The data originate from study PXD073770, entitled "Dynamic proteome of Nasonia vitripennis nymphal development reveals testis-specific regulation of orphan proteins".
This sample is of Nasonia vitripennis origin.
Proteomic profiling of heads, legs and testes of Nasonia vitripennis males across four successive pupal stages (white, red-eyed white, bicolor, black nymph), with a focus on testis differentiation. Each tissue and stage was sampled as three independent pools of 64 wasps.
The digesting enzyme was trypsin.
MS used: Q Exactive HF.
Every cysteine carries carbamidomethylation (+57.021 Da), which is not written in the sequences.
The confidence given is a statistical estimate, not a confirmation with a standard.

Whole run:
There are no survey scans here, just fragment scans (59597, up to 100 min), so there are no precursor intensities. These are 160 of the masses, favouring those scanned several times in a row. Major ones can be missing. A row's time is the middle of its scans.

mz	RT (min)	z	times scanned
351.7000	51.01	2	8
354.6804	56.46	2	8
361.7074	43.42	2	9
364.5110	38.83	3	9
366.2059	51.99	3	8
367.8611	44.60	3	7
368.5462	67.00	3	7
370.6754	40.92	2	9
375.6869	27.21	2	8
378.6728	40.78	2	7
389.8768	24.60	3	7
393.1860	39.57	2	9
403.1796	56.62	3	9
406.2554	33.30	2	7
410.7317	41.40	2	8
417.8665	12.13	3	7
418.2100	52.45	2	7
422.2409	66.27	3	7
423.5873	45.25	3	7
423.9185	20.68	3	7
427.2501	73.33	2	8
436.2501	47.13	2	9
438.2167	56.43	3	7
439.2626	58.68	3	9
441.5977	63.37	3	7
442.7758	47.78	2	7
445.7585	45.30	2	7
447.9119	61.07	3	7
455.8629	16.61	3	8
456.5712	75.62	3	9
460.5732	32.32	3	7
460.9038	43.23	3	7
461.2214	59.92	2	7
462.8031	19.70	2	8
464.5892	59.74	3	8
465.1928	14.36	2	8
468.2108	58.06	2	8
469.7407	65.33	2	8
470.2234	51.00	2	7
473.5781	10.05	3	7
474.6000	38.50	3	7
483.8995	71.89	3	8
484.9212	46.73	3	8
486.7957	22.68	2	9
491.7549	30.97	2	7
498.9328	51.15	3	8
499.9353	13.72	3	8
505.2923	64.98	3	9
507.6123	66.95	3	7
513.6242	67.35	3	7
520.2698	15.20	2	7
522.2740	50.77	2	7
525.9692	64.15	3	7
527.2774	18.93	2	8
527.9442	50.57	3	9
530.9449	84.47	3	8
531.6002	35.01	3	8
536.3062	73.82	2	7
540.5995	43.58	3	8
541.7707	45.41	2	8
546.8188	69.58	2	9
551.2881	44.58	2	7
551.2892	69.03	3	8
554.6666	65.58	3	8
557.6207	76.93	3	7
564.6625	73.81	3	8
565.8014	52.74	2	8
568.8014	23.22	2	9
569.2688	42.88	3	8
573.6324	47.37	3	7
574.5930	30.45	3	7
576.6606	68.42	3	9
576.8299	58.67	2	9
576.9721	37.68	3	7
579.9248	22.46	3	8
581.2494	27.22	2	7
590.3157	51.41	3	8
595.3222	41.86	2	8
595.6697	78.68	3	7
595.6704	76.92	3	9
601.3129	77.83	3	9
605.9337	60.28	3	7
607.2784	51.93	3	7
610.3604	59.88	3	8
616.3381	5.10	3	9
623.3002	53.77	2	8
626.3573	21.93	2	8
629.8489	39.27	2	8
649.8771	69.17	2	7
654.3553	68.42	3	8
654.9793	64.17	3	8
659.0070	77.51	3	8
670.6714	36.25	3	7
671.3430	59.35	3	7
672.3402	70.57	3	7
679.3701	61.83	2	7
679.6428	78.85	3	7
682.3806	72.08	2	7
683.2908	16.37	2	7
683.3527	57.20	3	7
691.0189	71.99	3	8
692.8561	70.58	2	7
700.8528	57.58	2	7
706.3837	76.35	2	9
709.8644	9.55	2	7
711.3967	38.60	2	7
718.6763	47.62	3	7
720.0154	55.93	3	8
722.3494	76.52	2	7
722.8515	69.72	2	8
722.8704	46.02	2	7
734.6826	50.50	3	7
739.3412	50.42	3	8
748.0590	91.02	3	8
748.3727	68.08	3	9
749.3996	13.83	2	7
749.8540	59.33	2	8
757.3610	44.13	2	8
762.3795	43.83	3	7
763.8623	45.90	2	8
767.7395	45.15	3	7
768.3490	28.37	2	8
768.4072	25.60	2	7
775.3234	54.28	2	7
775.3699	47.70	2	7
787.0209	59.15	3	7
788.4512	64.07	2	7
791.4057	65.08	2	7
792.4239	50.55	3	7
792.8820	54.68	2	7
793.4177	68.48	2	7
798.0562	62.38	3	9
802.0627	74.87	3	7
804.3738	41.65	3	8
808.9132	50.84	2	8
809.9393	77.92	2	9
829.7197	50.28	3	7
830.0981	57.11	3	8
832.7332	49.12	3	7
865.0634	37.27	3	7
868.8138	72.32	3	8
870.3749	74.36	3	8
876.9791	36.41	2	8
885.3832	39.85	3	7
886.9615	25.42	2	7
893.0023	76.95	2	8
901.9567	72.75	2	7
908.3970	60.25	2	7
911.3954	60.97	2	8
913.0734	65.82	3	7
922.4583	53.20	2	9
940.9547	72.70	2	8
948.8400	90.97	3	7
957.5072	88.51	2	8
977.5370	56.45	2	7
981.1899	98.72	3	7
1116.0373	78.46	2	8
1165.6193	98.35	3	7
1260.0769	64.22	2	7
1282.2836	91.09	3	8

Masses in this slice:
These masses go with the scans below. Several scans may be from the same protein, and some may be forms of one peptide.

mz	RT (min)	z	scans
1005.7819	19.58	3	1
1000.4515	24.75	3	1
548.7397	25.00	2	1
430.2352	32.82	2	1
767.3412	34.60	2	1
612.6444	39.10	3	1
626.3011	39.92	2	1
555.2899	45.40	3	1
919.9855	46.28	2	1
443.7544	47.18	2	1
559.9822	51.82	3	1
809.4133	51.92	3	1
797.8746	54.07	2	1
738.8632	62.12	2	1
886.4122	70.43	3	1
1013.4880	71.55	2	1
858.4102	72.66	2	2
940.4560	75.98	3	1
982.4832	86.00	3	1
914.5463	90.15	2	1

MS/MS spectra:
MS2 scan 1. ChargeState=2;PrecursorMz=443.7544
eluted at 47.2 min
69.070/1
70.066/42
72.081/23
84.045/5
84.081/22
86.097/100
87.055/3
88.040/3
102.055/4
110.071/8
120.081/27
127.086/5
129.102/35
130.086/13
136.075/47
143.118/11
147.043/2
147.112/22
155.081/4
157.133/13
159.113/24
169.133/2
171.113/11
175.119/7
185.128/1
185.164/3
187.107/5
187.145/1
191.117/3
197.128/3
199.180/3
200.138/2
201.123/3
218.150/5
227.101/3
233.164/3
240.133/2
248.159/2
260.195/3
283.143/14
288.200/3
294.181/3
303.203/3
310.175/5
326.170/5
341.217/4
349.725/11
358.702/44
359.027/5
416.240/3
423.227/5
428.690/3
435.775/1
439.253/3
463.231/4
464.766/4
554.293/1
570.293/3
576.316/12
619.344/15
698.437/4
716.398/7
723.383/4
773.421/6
Fragment annotation: 147.11 y1, 423.23 y3, 619.34 y5, 310.18 y5²⁺, 716.40 y6, 358.70 y6²⁺, 773.42 y7, 171.11 b2, 129.10 y1-H2O, 130.09 y1-NH3, 143.12 a2, 127.09 GP-CO internal, 155.08 GP internal, 169.13 PV-CO internal, 197.13 PV internal, 294.18 PPV internal, 570.29 PPVFE internal, 70.07 Imm-P, 72.08 Imm-V, 84.05 Imm-E-H2O, 84.08 Imm-K-NH3, 86.10 Imm-L/I, 102.06 Imm-E, 120.08 Imm-F
Matches:
1) LGPPVFEK (prob. 0.95)
From: SUI1 domain-containing protein (100119522, A0A7M7LUL9)

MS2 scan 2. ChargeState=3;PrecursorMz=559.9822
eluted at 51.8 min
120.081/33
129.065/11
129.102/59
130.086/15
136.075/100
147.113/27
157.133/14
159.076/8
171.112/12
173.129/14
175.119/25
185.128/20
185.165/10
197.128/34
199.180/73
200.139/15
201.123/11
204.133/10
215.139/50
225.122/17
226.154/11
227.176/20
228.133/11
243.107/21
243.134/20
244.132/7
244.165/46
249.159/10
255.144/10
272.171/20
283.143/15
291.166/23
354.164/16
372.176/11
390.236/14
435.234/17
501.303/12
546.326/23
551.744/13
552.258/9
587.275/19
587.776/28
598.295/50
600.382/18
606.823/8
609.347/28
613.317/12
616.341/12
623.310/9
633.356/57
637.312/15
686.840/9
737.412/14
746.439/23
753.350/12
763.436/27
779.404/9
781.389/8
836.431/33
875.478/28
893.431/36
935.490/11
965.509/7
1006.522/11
Fragment annotation: 175.12 y1, 609.35 y5, 737.41 y6, 965.51 y8, 227.18 b2, 199.18 a2
Matches:
1) LITGLGSAEVQPHLSR (prob. 0.90)
From: Mediator of RNA polymerase II transcription subunit 23 (A0A7M7G2Z3)

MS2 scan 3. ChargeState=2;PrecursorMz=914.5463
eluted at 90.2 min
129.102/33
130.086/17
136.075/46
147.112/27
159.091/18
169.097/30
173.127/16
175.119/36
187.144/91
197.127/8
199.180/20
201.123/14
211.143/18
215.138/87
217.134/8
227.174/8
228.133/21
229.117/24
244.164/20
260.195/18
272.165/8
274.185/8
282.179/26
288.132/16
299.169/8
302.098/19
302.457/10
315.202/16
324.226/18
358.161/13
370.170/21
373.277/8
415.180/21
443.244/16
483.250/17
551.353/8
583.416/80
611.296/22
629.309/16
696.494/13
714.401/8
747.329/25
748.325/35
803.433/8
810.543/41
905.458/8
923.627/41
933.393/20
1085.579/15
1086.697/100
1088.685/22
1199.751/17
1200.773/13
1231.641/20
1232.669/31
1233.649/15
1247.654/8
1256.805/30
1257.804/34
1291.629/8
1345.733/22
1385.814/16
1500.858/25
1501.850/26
Fragment annotation: 147.11 y1, 260.20 y2, 373.28 y3, 583.42 y5, 696.49 y6, 810.54 y7, 923.63 y8, 1086.70 y9, 1199.75 y10, 1256.81 y11, 1385.81 y12, 1500.86 y13, 215.14 b2, 443.24 b4, 629.31 b6, 905.46 b8, 129.10 y1-H2O, 130.09 y1-NH3, 197.13 b2-H2O, 611.30 b6-H2O, 187.14 a2, 199.18 LL-CO internal, 201.12 LD-CO internal, 211.14 LP internal, 227.17 LL internal, 228.13 IN internal, 229.12 LD internal, 302.10 DEG internal, 324.23 LPL internal, 358.16 LDE internal, 415.18 LDEG internal, 136.08 Imm-Y, 1257.80 y11 M+1, 1501.85 y13 M+1
Matches:
1) TLLDEGIYINLPLLIK (prob. 0.99)
From: Protein cereblon (A0A7M7G4N7)

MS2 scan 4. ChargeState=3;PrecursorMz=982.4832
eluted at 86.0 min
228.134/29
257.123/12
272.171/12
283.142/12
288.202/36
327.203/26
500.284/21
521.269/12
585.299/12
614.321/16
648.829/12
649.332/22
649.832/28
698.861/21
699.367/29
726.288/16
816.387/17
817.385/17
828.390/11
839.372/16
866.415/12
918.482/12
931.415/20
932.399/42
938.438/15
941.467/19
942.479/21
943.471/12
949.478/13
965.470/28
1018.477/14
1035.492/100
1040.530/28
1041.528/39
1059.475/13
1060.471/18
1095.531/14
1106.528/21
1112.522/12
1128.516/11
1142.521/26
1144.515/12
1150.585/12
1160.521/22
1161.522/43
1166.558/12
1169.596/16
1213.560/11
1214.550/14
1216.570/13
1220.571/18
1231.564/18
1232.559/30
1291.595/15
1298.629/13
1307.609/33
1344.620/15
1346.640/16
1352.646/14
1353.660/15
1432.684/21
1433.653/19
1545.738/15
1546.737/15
Fragment annotation: 726.29 y5, 839.37 y6, 938.44 y7, 1035.49 y8, 1106.53 y9, 1220.57 y10, 1307.61 y11, 228.13 b2, 327.20 b3, 283.14 NAP internal
Matches:
1) NLVINEEAVAVEEEVSNAPVIDECFR (prob. 0.90)
From: SUI1 domain-containing protein (100119522, A0A7M7LUL9)

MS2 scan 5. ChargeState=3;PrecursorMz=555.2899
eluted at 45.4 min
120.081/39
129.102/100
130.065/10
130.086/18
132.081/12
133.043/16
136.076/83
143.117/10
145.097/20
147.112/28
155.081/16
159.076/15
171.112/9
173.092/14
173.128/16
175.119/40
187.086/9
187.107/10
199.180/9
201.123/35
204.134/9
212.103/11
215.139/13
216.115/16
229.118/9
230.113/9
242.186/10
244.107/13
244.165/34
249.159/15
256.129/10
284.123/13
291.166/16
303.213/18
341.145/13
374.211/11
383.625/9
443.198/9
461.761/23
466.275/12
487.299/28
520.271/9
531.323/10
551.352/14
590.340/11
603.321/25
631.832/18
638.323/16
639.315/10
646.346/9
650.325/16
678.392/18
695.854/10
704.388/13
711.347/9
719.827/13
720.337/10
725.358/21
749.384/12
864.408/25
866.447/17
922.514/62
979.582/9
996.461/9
Fragment annotation: 175.12 y1, 303.21 y2, 531.32 y4, 678.39 y5, 922.51 y7, 461.76 y7²⁺, 603.32 y10²⁺, 631.83 y11²⁺, 695.85 y13²⁺, 173.09 b2, 155.08 b2-H2O, 256.13 b3-H2O, 145.10 a2, 212.10 GPG internal, 230.11 TGA internal, 284.12 PGE internal, 341.15 GPGE internal, 120.08 Imm-F
Matches:
1) ATTGAGPGEPFFVEKR (prob. 0.90)
From: Neuroglian (A0A7M7TAD1)

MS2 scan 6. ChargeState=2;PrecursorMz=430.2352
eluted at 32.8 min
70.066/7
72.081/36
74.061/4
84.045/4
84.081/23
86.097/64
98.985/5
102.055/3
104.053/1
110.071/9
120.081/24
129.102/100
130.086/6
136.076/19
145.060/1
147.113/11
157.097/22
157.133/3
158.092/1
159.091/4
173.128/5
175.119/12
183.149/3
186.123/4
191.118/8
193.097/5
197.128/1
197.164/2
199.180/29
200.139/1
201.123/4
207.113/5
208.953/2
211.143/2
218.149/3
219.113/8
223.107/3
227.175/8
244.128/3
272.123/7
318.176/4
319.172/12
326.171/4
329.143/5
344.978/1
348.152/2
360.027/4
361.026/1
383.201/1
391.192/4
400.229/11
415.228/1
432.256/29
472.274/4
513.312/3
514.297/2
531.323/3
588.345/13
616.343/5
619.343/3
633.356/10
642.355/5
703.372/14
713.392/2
Fragment annotation: 175.12 y1, 319.17 y3, 432.26 y4, 531.32 y5, 588.35 y6, 703.37 y7, 157.10 b2, 272.12 b3, 329.14 b4, 158.09 y1-NH3, 415.23 y4-NH3, 513.31 y5-H2O, 514.30 y5-NH3, 129.10 a2, 244.13 a3, 145.06 GS internal, 72.08 Imm-V, 86.10 Imm-L/I
Matches:
1) GVDGVLGSR (prob. 0.99)
From: Galactokinase (100120082, A0A7M7G1E9)

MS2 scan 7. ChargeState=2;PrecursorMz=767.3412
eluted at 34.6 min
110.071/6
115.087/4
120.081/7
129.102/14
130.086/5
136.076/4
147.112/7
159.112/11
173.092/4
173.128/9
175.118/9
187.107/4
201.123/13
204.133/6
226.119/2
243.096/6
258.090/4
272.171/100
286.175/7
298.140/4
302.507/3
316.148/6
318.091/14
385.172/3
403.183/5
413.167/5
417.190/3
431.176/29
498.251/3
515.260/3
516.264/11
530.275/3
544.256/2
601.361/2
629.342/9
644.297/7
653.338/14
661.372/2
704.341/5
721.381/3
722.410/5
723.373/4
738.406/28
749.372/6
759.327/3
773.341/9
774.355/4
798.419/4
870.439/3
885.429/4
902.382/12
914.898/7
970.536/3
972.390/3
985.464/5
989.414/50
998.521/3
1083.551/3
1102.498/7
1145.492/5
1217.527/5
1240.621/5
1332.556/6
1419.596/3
Fragment annotation: 175.12 y1, 272.17 y2, 515.26 y4, 644.30 y5, 773.34 y6, 902.38 y7, 989.41 y8, 1102.50 y9, 1217.53 y10, 1332.56 y11, 201.12 b2, 316.15 b3, 431.18 b4, 544.26 b5, 972.39 y8-NH3, 298.14 b3-H2O, 413.17 b4-H2O, 173.13 a2, 403.18 a4, 516.26 a5, 318.09 SDD internal
Matches:
1) LSDDISEEEQDPR at M+1 (prob. 0.99)
From: chitinase (A0A7M7IST7)

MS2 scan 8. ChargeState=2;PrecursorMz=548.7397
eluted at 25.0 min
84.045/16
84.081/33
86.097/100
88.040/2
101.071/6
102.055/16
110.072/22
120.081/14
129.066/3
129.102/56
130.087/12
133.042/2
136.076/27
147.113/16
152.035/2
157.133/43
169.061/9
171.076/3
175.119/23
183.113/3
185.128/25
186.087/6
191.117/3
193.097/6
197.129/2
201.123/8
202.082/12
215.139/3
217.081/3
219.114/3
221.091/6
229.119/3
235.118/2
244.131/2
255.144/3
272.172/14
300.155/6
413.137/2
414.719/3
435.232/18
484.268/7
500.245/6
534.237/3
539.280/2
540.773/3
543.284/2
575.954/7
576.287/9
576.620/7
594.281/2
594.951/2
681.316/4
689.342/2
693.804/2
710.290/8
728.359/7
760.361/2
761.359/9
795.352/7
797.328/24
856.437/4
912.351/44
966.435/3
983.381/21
Fragment annotation: 175.12 y1, 272.17 y2, 435.23 y3, 710.29 y5, 797.33 y6, 912.35 y7, 983.38 y8, 185.13 b2, 300.16 b3, 255.14 y2-NH3, 157.13 a2, 86.10 Imm-L/I, 88.04 Imm-D, 133.04 Imm-C(cam), 136.08 Imm-Y
Matches:
1) LADSCDYPR (prob. 0.99)
From: chitinase (A0A7M7IST7)

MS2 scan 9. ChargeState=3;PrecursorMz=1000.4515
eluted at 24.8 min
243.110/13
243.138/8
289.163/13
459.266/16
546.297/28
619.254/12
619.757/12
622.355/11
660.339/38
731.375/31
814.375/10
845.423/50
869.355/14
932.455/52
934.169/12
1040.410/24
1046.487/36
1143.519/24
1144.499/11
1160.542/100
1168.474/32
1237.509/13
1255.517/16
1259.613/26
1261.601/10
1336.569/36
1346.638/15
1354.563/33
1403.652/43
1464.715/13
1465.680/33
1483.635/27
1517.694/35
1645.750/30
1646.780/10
Fragment annotation: 289.16 y2, 459.27 y4, 546.30 y5, 660.34 y6, 731.38 y7, 845.42 y8, 932.46 y9, 1046.49 y10, 1160.54 y11, 1259.61 y12, 1346.64 y13, 1403.65 y14, 1517.69 y15, 1645.75 y16, 869.36 b8, 1040.41 b10, 1168.47 b11, 1255.52 b12, 1354.56 b13, 1143.52 y11-NH3, 814.38 y16-H2O²⁺, 1237.51 b12-H2O, 619.25 b12-H2O²⁺, 619.76 b12-NH3²⁺, 1336.57 b13-H2O
Matches:
1) VANNDHSMGNQSVQNGSVNNSNANSGLNR (prob. 0.99)
From: Replication protein A C-terminal domain-containing protein (A0A7M6UM25)

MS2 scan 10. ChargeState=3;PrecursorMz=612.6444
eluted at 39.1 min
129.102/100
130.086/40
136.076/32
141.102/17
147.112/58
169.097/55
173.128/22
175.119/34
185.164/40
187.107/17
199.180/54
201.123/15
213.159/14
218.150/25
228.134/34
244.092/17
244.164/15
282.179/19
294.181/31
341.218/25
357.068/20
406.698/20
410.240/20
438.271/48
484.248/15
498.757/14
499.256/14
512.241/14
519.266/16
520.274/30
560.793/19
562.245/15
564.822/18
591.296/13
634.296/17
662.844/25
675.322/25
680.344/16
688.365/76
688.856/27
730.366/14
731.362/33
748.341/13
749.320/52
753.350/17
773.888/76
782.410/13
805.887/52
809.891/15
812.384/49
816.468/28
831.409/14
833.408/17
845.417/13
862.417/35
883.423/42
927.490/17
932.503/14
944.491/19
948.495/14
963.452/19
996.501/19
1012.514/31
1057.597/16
Fragment annotation: 147.11 y1, 218.15 y2, 662.84 y12²⁺, 731.36 y13²⁺, 512.24 b5, 753.35 b14²⁺, 809.89 b15²⁺, 845.42 b16²⁺, 129.10 y1-H2O, 130.09 y1-NH3, 201.12 y2-NH3, 244.09 b3-H2O, 484.25 a5, 136.08 Imm-Y
Matches:
1) SSSLHYAACFGRPAIAK (prob. 0.90)
From: E3 ubiquitin-protein ligase (A0A7M7IY40)
Probably mixed in: AGVLAHLEEER (2+), giving 175.12 y1, 228.13 b3, 341.22 b4, 562.25 y4, 812.38 y6, 883.42 y7

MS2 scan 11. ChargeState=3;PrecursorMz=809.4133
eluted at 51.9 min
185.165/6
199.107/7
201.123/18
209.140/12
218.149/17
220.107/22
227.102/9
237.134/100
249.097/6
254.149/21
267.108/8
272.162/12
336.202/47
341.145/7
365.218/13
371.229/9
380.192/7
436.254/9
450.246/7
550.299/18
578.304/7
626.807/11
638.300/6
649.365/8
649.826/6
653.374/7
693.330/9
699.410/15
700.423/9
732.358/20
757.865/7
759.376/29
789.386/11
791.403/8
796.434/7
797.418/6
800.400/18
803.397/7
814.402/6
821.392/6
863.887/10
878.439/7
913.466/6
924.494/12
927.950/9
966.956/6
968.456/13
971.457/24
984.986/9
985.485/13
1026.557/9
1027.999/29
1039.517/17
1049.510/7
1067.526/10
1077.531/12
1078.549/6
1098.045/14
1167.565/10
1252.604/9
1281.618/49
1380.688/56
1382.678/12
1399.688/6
Fragment annotation: 218.15 y2, 365.22 y3, 863.89 y14²⁺, 927.95 y15²⁺, 971.46 y16²⁺, 1028.00 y17²⁺, 1077.53 y18²⁺, 272.16 b3, 371.23 b4, 201.12 y2-NH3, 254.15 b3-H2O, 796.43 b15-H2O²⁺, 878.44 b16-NH3²⁺, 803.40 precursor-NH3³⁺
Matches:
1) GTLVISKPRDEDLGQYQCFAK at M+1 (prob. 0.90)
From: Neuroglian (A0A7M7TAD1)

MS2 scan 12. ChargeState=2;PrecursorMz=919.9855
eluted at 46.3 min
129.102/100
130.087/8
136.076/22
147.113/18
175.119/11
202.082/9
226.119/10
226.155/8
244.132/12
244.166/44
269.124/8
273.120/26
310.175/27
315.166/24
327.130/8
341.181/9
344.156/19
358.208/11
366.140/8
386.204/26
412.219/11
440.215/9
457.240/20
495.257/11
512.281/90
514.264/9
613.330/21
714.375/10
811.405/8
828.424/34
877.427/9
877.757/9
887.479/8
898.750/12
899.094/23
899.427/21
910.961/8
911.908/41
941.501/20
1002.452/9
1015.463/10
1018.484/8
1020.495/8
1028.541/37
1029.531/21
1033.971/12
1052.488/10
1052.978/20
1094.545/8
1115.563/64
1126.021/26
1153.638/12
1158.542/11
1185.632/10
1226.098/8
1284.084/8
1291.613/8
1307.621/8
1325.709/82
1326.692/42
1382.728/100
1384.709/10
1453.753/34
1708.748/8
Fragment annotation: 147.11 y1, 244.17 y2, 358.21 y3, 512.28 y5, 613.33 y6, 714.38 y7, 828.42 y8, 941.50 y9, 1028.54 y10, 1115.56 y11, 1325.71 y13, 1382.73 y14, 1453.75 y15, 315.17 b3, 386.20 b4, 457.24 b5, 514.26 b6, 129.10 y1-H2O, 130.09 y1-NH3, 226.16 y2-H2O, 341.18 y3-NH3, 495.26 y5-NH3, 811.41 y8-NH3, 440.22 b5-NH3, 202.08 SN internal, 226.12 AGP internal, 269.12 PGN internal, 273.12 SNA internal, 344.16 SNAA internal
Matches:
1) LSNAAGPISSINTTPGNPK (prob. 0.99)
From: E3 ubiquitin-protein ligase (A0A7M7IY40)

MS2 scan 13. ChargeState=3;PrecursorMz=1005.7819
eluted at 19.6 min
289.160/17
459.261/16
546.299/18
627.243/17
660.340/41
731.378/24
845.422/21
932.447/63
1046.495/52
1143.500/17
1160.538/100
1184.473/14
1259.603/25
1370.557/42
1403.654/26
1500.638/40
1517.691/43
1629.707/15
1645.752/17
Relative to scan 9, the neutral mass is about 15.99 Da heavier. Recurring here: scan 9's y8, y9, y10, y11, y12, y14, y15 and y16. Shifted by that mass: scan 9's b11 to 1184.47, b13 to 1370.56.
Fragment annotation: 289.16 y2, 459.26 y4, 546.30 y5, 660.34 y6, 731.38 y7, 845.42 y8, 932.45 y9, 1046.50 y10, 1160.54 y11, 1259.60 y12, 1403.65 y14, 1517.69 y15, 1645.75 y16, 1184.47 b11, 1370.56 b13, 1143.50 y11-NH3, 627.24 b12-H2O²⁺
Matches:
1) VANNDHSM[Oxidation]GNQSVQNGSVNNSNANSGLNR (prob. 0.99)
From: Replication protein A C-terminal domain-containing protein (A0A7M6UM25)

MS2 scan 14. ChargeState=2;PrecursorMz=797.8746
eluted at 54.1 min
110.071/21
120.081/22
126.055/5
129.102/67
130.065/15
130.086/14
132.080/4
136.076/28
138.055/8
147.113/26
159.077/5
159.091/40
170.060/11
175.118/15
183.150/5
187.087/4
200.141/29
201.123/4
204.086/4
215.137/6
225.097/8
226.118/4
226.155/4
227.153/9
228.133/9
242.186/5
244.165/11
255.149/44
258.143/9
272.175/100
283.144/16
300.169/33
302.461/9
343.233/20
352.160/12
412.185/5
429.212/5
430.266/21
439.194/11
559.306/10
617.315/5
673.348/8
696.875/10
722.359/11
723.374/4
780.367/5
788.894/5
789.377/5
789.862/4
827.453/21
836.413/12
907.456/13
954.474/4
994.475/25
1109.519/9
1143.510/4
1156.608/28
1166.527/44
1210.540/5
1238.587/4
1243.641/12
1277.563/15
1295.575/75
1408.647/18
Fragment annotation: 147.11 y1, 343.23 y3, 430.27 y4, 559.31 y5, 722.36 y6, 836.41 y7, 907.46 y8, 994.48 y9, 1109.52 y10, 1166.53 y11, 1295.58 y12, 1408.65 y13, 300.17 b2, 429.21 b3, 129.10 y1-H2O, 130.09 y1-NH3, 1277.56 y12-H2O, 272.18 a2, 159.08 SA internal, 136.08 Imm-Y, 159.09 Imm-W
Matches:
1) WLEGDSANYESPVK (prob. 0.99)
From: Replication protein A C-terminal domain-containing protein (A0A7M6UM25)

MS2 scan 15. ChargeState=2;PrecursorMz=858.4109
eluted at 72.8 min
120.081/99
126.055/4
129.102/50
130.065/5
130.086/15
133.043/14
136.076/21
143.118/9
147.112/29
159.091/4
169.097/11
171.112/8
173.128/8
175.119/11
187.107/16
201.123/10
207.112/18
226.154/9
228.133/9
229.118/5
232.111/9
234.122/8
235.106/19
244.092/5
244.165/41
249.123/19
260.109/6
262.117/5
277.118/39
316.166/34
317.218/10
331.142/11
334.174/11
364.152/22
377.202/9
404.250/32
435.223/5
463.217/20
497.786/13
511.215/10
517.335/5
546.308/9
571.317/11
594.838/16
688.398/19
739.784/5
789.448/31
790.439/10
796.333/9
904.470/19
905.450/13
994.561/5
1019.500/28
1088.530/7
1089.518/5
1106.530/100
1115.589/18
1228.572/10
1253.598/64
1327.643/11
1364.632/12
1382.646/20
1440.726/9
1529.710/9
Fragment annotation: 147.11 y1, 317.22 y3, 404.25 y4, 517.34 y5, 688.40 y7, 789.45 y8, 904.47 y9, 1019.50 y10, 1106.53 y11, 1253.60 y12, 1382.65 y13, 1529.71 y14, 187.11 b2, 334.17 b3, 463.22 b4, 129.10 y1-H2O, 130.09 y1-NH3, 1088.53 y11-H2O, 1364.63 y13-H2O, 169.10 b2-H2O, 316.17 b3-H2O, 435.22 a4, 143.12 GL-CO internal, 171.11 GL internal, 173.13 IS-CO internal, 201.12 IS internal, 207.11 SF-CO internal, 228.13 NI internal, 235.11 SF internal, 249.12 FE-CO internal, 277.12 FE internal, 364.15 SFE internal, 511.22 SFEF internal, 120.08 Imm-F
Matches:
1) VSFEFSDDTGNISGLK (prob. 0.99)
From: Replication protein A C-terminal domain-containing protein (A0A7M6UM25)

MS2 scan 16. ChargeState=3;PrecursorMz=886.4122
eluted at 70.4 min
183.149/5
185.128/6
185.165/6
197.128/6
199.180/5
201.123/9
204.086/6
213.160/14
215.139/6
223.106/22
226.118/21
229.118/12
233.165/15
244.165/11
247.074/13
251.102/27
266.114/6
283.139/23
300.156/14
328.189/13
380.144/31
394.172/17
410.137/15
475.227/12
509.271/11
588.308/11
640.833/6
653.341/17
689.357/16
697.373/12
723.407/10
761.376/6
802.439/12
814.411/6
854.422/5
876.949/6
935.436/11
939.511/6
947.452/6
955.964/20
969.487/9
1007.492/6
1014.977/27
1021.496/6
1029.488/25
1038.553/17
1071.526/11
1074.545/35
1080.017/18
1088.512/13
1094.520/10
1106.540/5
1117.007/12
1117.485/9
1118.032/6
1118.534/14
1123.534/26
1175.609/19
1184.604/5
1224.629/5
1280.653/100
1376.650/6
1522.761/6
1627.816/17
Fragment annotation: 509.27 y4, 723.41 y6, 1038.55 y9, 1175.61 y10, 588.31 y10²⁺, 955.96 y17²⁺, 1029.49 y18²⁺, 1080.02 y19²⁺, 1123.53 y20²⁺, 201.12 y2-NH3, 947.45 y17-NH3²⁺, 266.11 b3-H2O, 394.17 b4-H2O, 283.14 GPQ internal
Matches:
1) EGPQSTFCNSGGFIHDTVTLYQAK (prob. 0.90)
From: Protein cereblon (A0A7M7G4N7)

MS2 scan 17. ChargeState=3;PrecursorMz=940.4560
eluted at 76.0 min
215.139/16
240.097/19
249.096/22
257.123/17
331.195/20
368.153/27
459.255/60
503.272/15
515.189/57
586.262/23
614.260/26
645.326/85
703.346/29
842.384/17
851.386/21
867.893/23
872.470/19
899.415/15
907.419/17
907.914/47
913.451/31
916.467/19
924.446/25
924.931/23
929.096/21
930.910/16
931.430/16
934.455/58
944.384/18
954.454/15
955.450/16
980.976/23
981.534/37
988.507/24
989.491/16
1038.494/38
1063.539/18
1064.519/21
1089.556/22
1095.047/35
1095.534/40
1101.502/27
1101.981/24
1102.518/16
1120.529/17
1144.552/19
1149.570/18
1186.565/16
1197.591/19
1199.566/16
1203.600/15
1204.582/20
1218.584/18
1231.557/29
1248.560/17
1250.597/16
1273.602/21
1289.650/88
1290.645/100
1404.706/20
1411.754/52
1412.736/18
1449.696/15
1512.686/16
Fragment annotation: 916.47 y8, 1063.54 y9, 1289.65 y11, 645.33 y11²⁺, 867.89 y15²⁺, 924.45 y16²⁺, 980.98 y17²⁺, 1038.49 y18²⁺, 1095.05 y19²⁺, 1144.55 y20²⁺, 257.12 b2, 1273.60 y22-NH3²⁺, 240.10 b2-NH3, 368.15 b3-NH3, 515.19 b4-NH3, 614.26 b5-NH3, 842.38 b7-NH3, 954.45 b8-H2O, 955.45 b8-NH3, 1197.59 b10-NH3, 1512.69 b13-H2O, 934.46 precursor-H2O³⁺, 1290.65 y11 M+1
Matches:
1) QQQM[Oxidation]VLDIIENSDPEFGAERDQIK (prob. 0.90)
From: Replication protein A C-terminal domain-containing protein (A0A7M6UM25)

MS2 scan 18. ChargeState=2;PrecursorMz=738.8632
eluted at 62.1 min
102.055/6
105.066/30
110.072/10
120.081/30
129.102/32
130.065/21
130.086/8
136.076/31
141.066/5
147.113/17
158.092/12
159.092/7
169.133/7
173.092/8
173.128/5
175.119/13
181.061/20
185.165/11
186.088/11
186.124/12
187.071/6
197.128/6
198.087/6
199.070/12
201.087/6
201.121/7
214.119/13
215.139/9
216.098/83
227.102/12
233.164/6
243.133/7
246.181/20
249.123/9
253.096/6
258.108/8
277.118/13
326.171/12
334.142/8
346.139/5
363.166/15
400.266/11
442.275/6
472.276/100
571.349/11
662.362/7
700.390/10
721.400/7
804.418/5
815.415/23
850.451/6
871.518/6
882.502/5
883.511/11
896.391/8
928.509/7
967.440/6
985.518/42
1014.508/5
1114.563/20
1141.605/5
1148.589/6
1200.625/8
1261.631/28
Fragment annotation: 147.11 y1, 246.18 y2, 472.28 y4, 571.35 y5, 700.39 y6, 815.42 y7, 985.52 y9, 1114.56 y10, 1261.63 y11, 216.10 b2, 363.17 b3, 129.10 y1-H2O, 130.09 y1-NH3, 198.09 b2-H2O, 199.07 b2-NH3, 346.14 b3-NH3, 169.13 VP-CO internal, 187.07 EG internal, 197.13 VP internal, 227.10 PE internal, 249.12 FE-CO internal, 277.12 FE internal, 326.17 EVP internal, 334.14 FEG internal, 102.06 Imm-E, 120.08 Imm-F
Matches:
1) SQFEGLDEVPEVK (prob. 0.99)
From: chitinase (A0A7M7IST7)

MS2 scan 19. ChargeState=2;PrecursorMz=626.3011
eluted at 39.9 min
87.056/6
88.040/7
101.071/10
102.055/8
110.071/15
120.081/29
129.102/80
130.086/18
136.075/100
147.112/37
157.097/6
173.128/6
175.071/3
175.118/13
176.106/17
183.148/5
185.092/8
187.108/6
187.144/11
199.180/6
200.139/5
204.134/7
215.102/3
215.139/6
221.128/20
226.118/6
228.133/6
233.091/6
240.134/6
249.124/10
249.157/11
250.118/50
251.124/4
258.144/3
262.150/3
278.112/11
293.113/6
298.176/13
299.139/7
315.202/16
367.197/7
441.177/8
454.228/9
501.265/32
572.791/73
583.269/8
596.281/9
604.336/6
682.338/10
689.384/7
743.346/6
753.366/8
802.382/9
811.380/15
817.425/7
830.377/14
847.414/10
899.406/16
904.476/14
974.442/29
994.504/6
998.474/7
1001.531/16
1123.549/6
Fragment annotation: 147.11 y1, 811.38 y7, 1123.55 y10, 226.12 b2, 129.10 y1-H2O, 130.09 y1-NH3, 101.07 a1, 120.08 Imm-F
Matches:
1) QPSQQSFQSSK (prob. 0.25)
From: G-protein coupled receptors family 1 profile domain-containing protein (107980529, A0A7M7QI05), if the peptide is right

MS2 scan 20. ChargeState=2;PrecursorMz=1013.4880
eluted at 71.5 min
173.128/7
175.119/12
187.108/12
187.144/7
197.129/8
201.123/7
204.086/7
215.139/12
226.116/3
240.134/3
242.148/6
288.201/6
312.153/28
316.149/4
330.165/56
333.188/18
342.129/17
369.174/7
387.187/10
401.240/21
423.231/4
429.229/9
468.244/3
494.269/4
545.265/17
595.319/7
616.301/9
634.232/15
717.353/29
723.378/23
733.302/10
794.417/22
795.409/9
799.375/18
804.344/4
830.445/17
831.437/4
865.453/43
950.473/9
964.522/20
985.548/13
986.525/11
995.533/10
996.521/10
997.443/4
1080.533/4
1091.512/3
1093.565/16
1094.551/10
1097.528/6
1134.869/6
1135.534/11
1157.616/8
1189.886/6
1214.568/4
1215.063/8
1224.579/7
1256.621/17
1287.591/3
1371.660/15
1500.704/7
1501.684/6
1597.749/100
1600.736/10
Fragment annotation: 175.12 y1, 423.23 y3, 494.27 y4, 595.32 y5, 723.38 y7, 794.42 y8, 865.45 y9, 964.52 y10, 1093.57 y11, 1256.62 y12, 1371.66 y13, 1500.70 y14, 1597.75 y15, 799.38 y15²⁺, 215.14 b2, 330.17 b3, 429.23 b4, 197.13 b2-H2O, 312.15 b3-H2O, 1214.57 b11-H2O, 187.14 a2, 401.24 a4, 242.15 VAA internal, 316.15 TDV internal, 342.13 PED internal, 634.23 PEDYE internal, 733.30 PEDYEV internal
Matches:
1) ITDVPEDYEVAAGATATFR (prob. 0.99)
From: Neuroglian (A0A7M7TAD1)

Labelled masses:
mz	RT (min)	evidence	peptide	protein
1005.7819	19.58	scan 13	VANNDHSM[Oxidation]GNQSVQNGSVNNSNANSGLNR	Replication protein A C-terminal domain-containing protein (A0A7M6UM25)
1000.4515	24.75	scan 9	VANNDHSMGNQSVQNGSVNNSNANSGLNR	Replication protein A C-terminal domain-containing protein (A0A7M6UM25)
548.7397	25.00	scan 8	LADSCDYPR	chitinase (A0A7M7IST7)
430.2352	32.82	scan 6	GVDGVLGSR	Galactokinase (A0A7M7G1E9)
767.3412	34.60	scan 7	LSDDISEEEQDPR at M+1	chitinase (A0A7M7IST7)
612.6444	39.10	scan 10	SSSLHYAACFGRPAIAK	E3 ubiquitin-protein ligase (A0A7M7IY40)
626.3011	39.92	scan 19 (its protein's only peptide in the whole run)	QPSQQSFQSSK (only a guess)	G-protein coupled receptors family 1 profile domain-containing protein (A0A7M7QI05), if the peptide is right (rests on one peptide)
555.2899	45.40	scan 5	ATTGAGPGEPFFVEKR	Neuroglian (A0A7M7TAD1)
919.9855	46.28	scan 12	LSNAAGPISSINTTPGNPK	E3 ubiquitin-protein ligase (A0A7M7IY40)
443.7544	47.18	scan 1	LGPPVFEK	SUI1 domain-containing protein (A0A7M7LUL9)
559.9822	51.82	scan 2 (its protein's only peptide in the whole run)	LITGLGSAEVQPHLSR	Mediator of RNA polymerase II transcription subunit 23 (A0A7M7G2Z3) (rests on one peptide)
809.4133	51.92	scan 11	GTLVISKPRDEDLGQYQCFAK at M+1	Neuroglian (A0A7M7TAD1)
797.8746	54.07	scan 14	WLEGDSANYESPVK	Replication protein A C-terminal domain-containing protein (A0A7M6UM25)
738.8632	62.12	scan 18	SQFEGLDEVPEVK	chitinase (A0A7M7IST7)
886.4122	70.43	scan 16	EGPQSTFCNSGGFIHDTVTLYQAK	Protein cereblon (A0A7M7G4N7)
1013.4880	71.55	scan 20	ITDVPEDYEVAAGATATFR	Neuroglian (A0A7M7TAD1)
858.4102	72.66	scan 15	VSFEFSDDTGNISGLK	Replication protein A C-terminal domain-containing protein (A0A7M6UM25)
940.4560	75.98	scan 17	QQQM[Oxidation]VLDIIENSDPEFGAERDQIK	Replication protein A C-terminal domain-containing protein (A0A7M6UM25)
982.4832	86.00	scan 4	NLVINEEAVAVEEEVSNAPVIDECFR	SUI1 domain-containing protein (A0A7M7LUL9)
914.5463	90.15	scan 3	TLLDEGIYINLPLLIK	Protein cereblon (A0A7M7G4N7)

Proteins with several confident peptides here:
- Scans 1 and 4: 2 peptides of SUI1 domain-containing protein (100119522, A0A7M7LUL9). These scans cover residues 195-202 and 366-391 of its 576 residues.
- Scans 3 and 16: 2 peptides of Protein cereblon (A0A7M7G4N7). These scans cover residues 83-98 and 337-360 of its 442 residues.
- Scans 5, 11 and 20: 3 peptides of Neuroglian (A0A7M7TAD1). These scans cover residues 89-109, 517-535 and 993-1008 of its 1254 residues.
- Scans 7, 8 and 18: 3 peptides of chitinase (A0A7M7IST7). These scans cover residues 601-609, 711-723 and 831-843 of its 1845 residues.
- Scans 9, 13, 14, 15 and 17: 4 peptides of Replication protein A C-terminal domain-containing protein (A0A7M6UM25). These scans cover residues 80-109 and 164-216 of its 253 residues.
- Scans 10 and 12: 2 peptides of E3 ubiquitin-protein ligase (A0A7M7IY40). These scans cover residues 240-258 and 436-452 of its 2623 residues.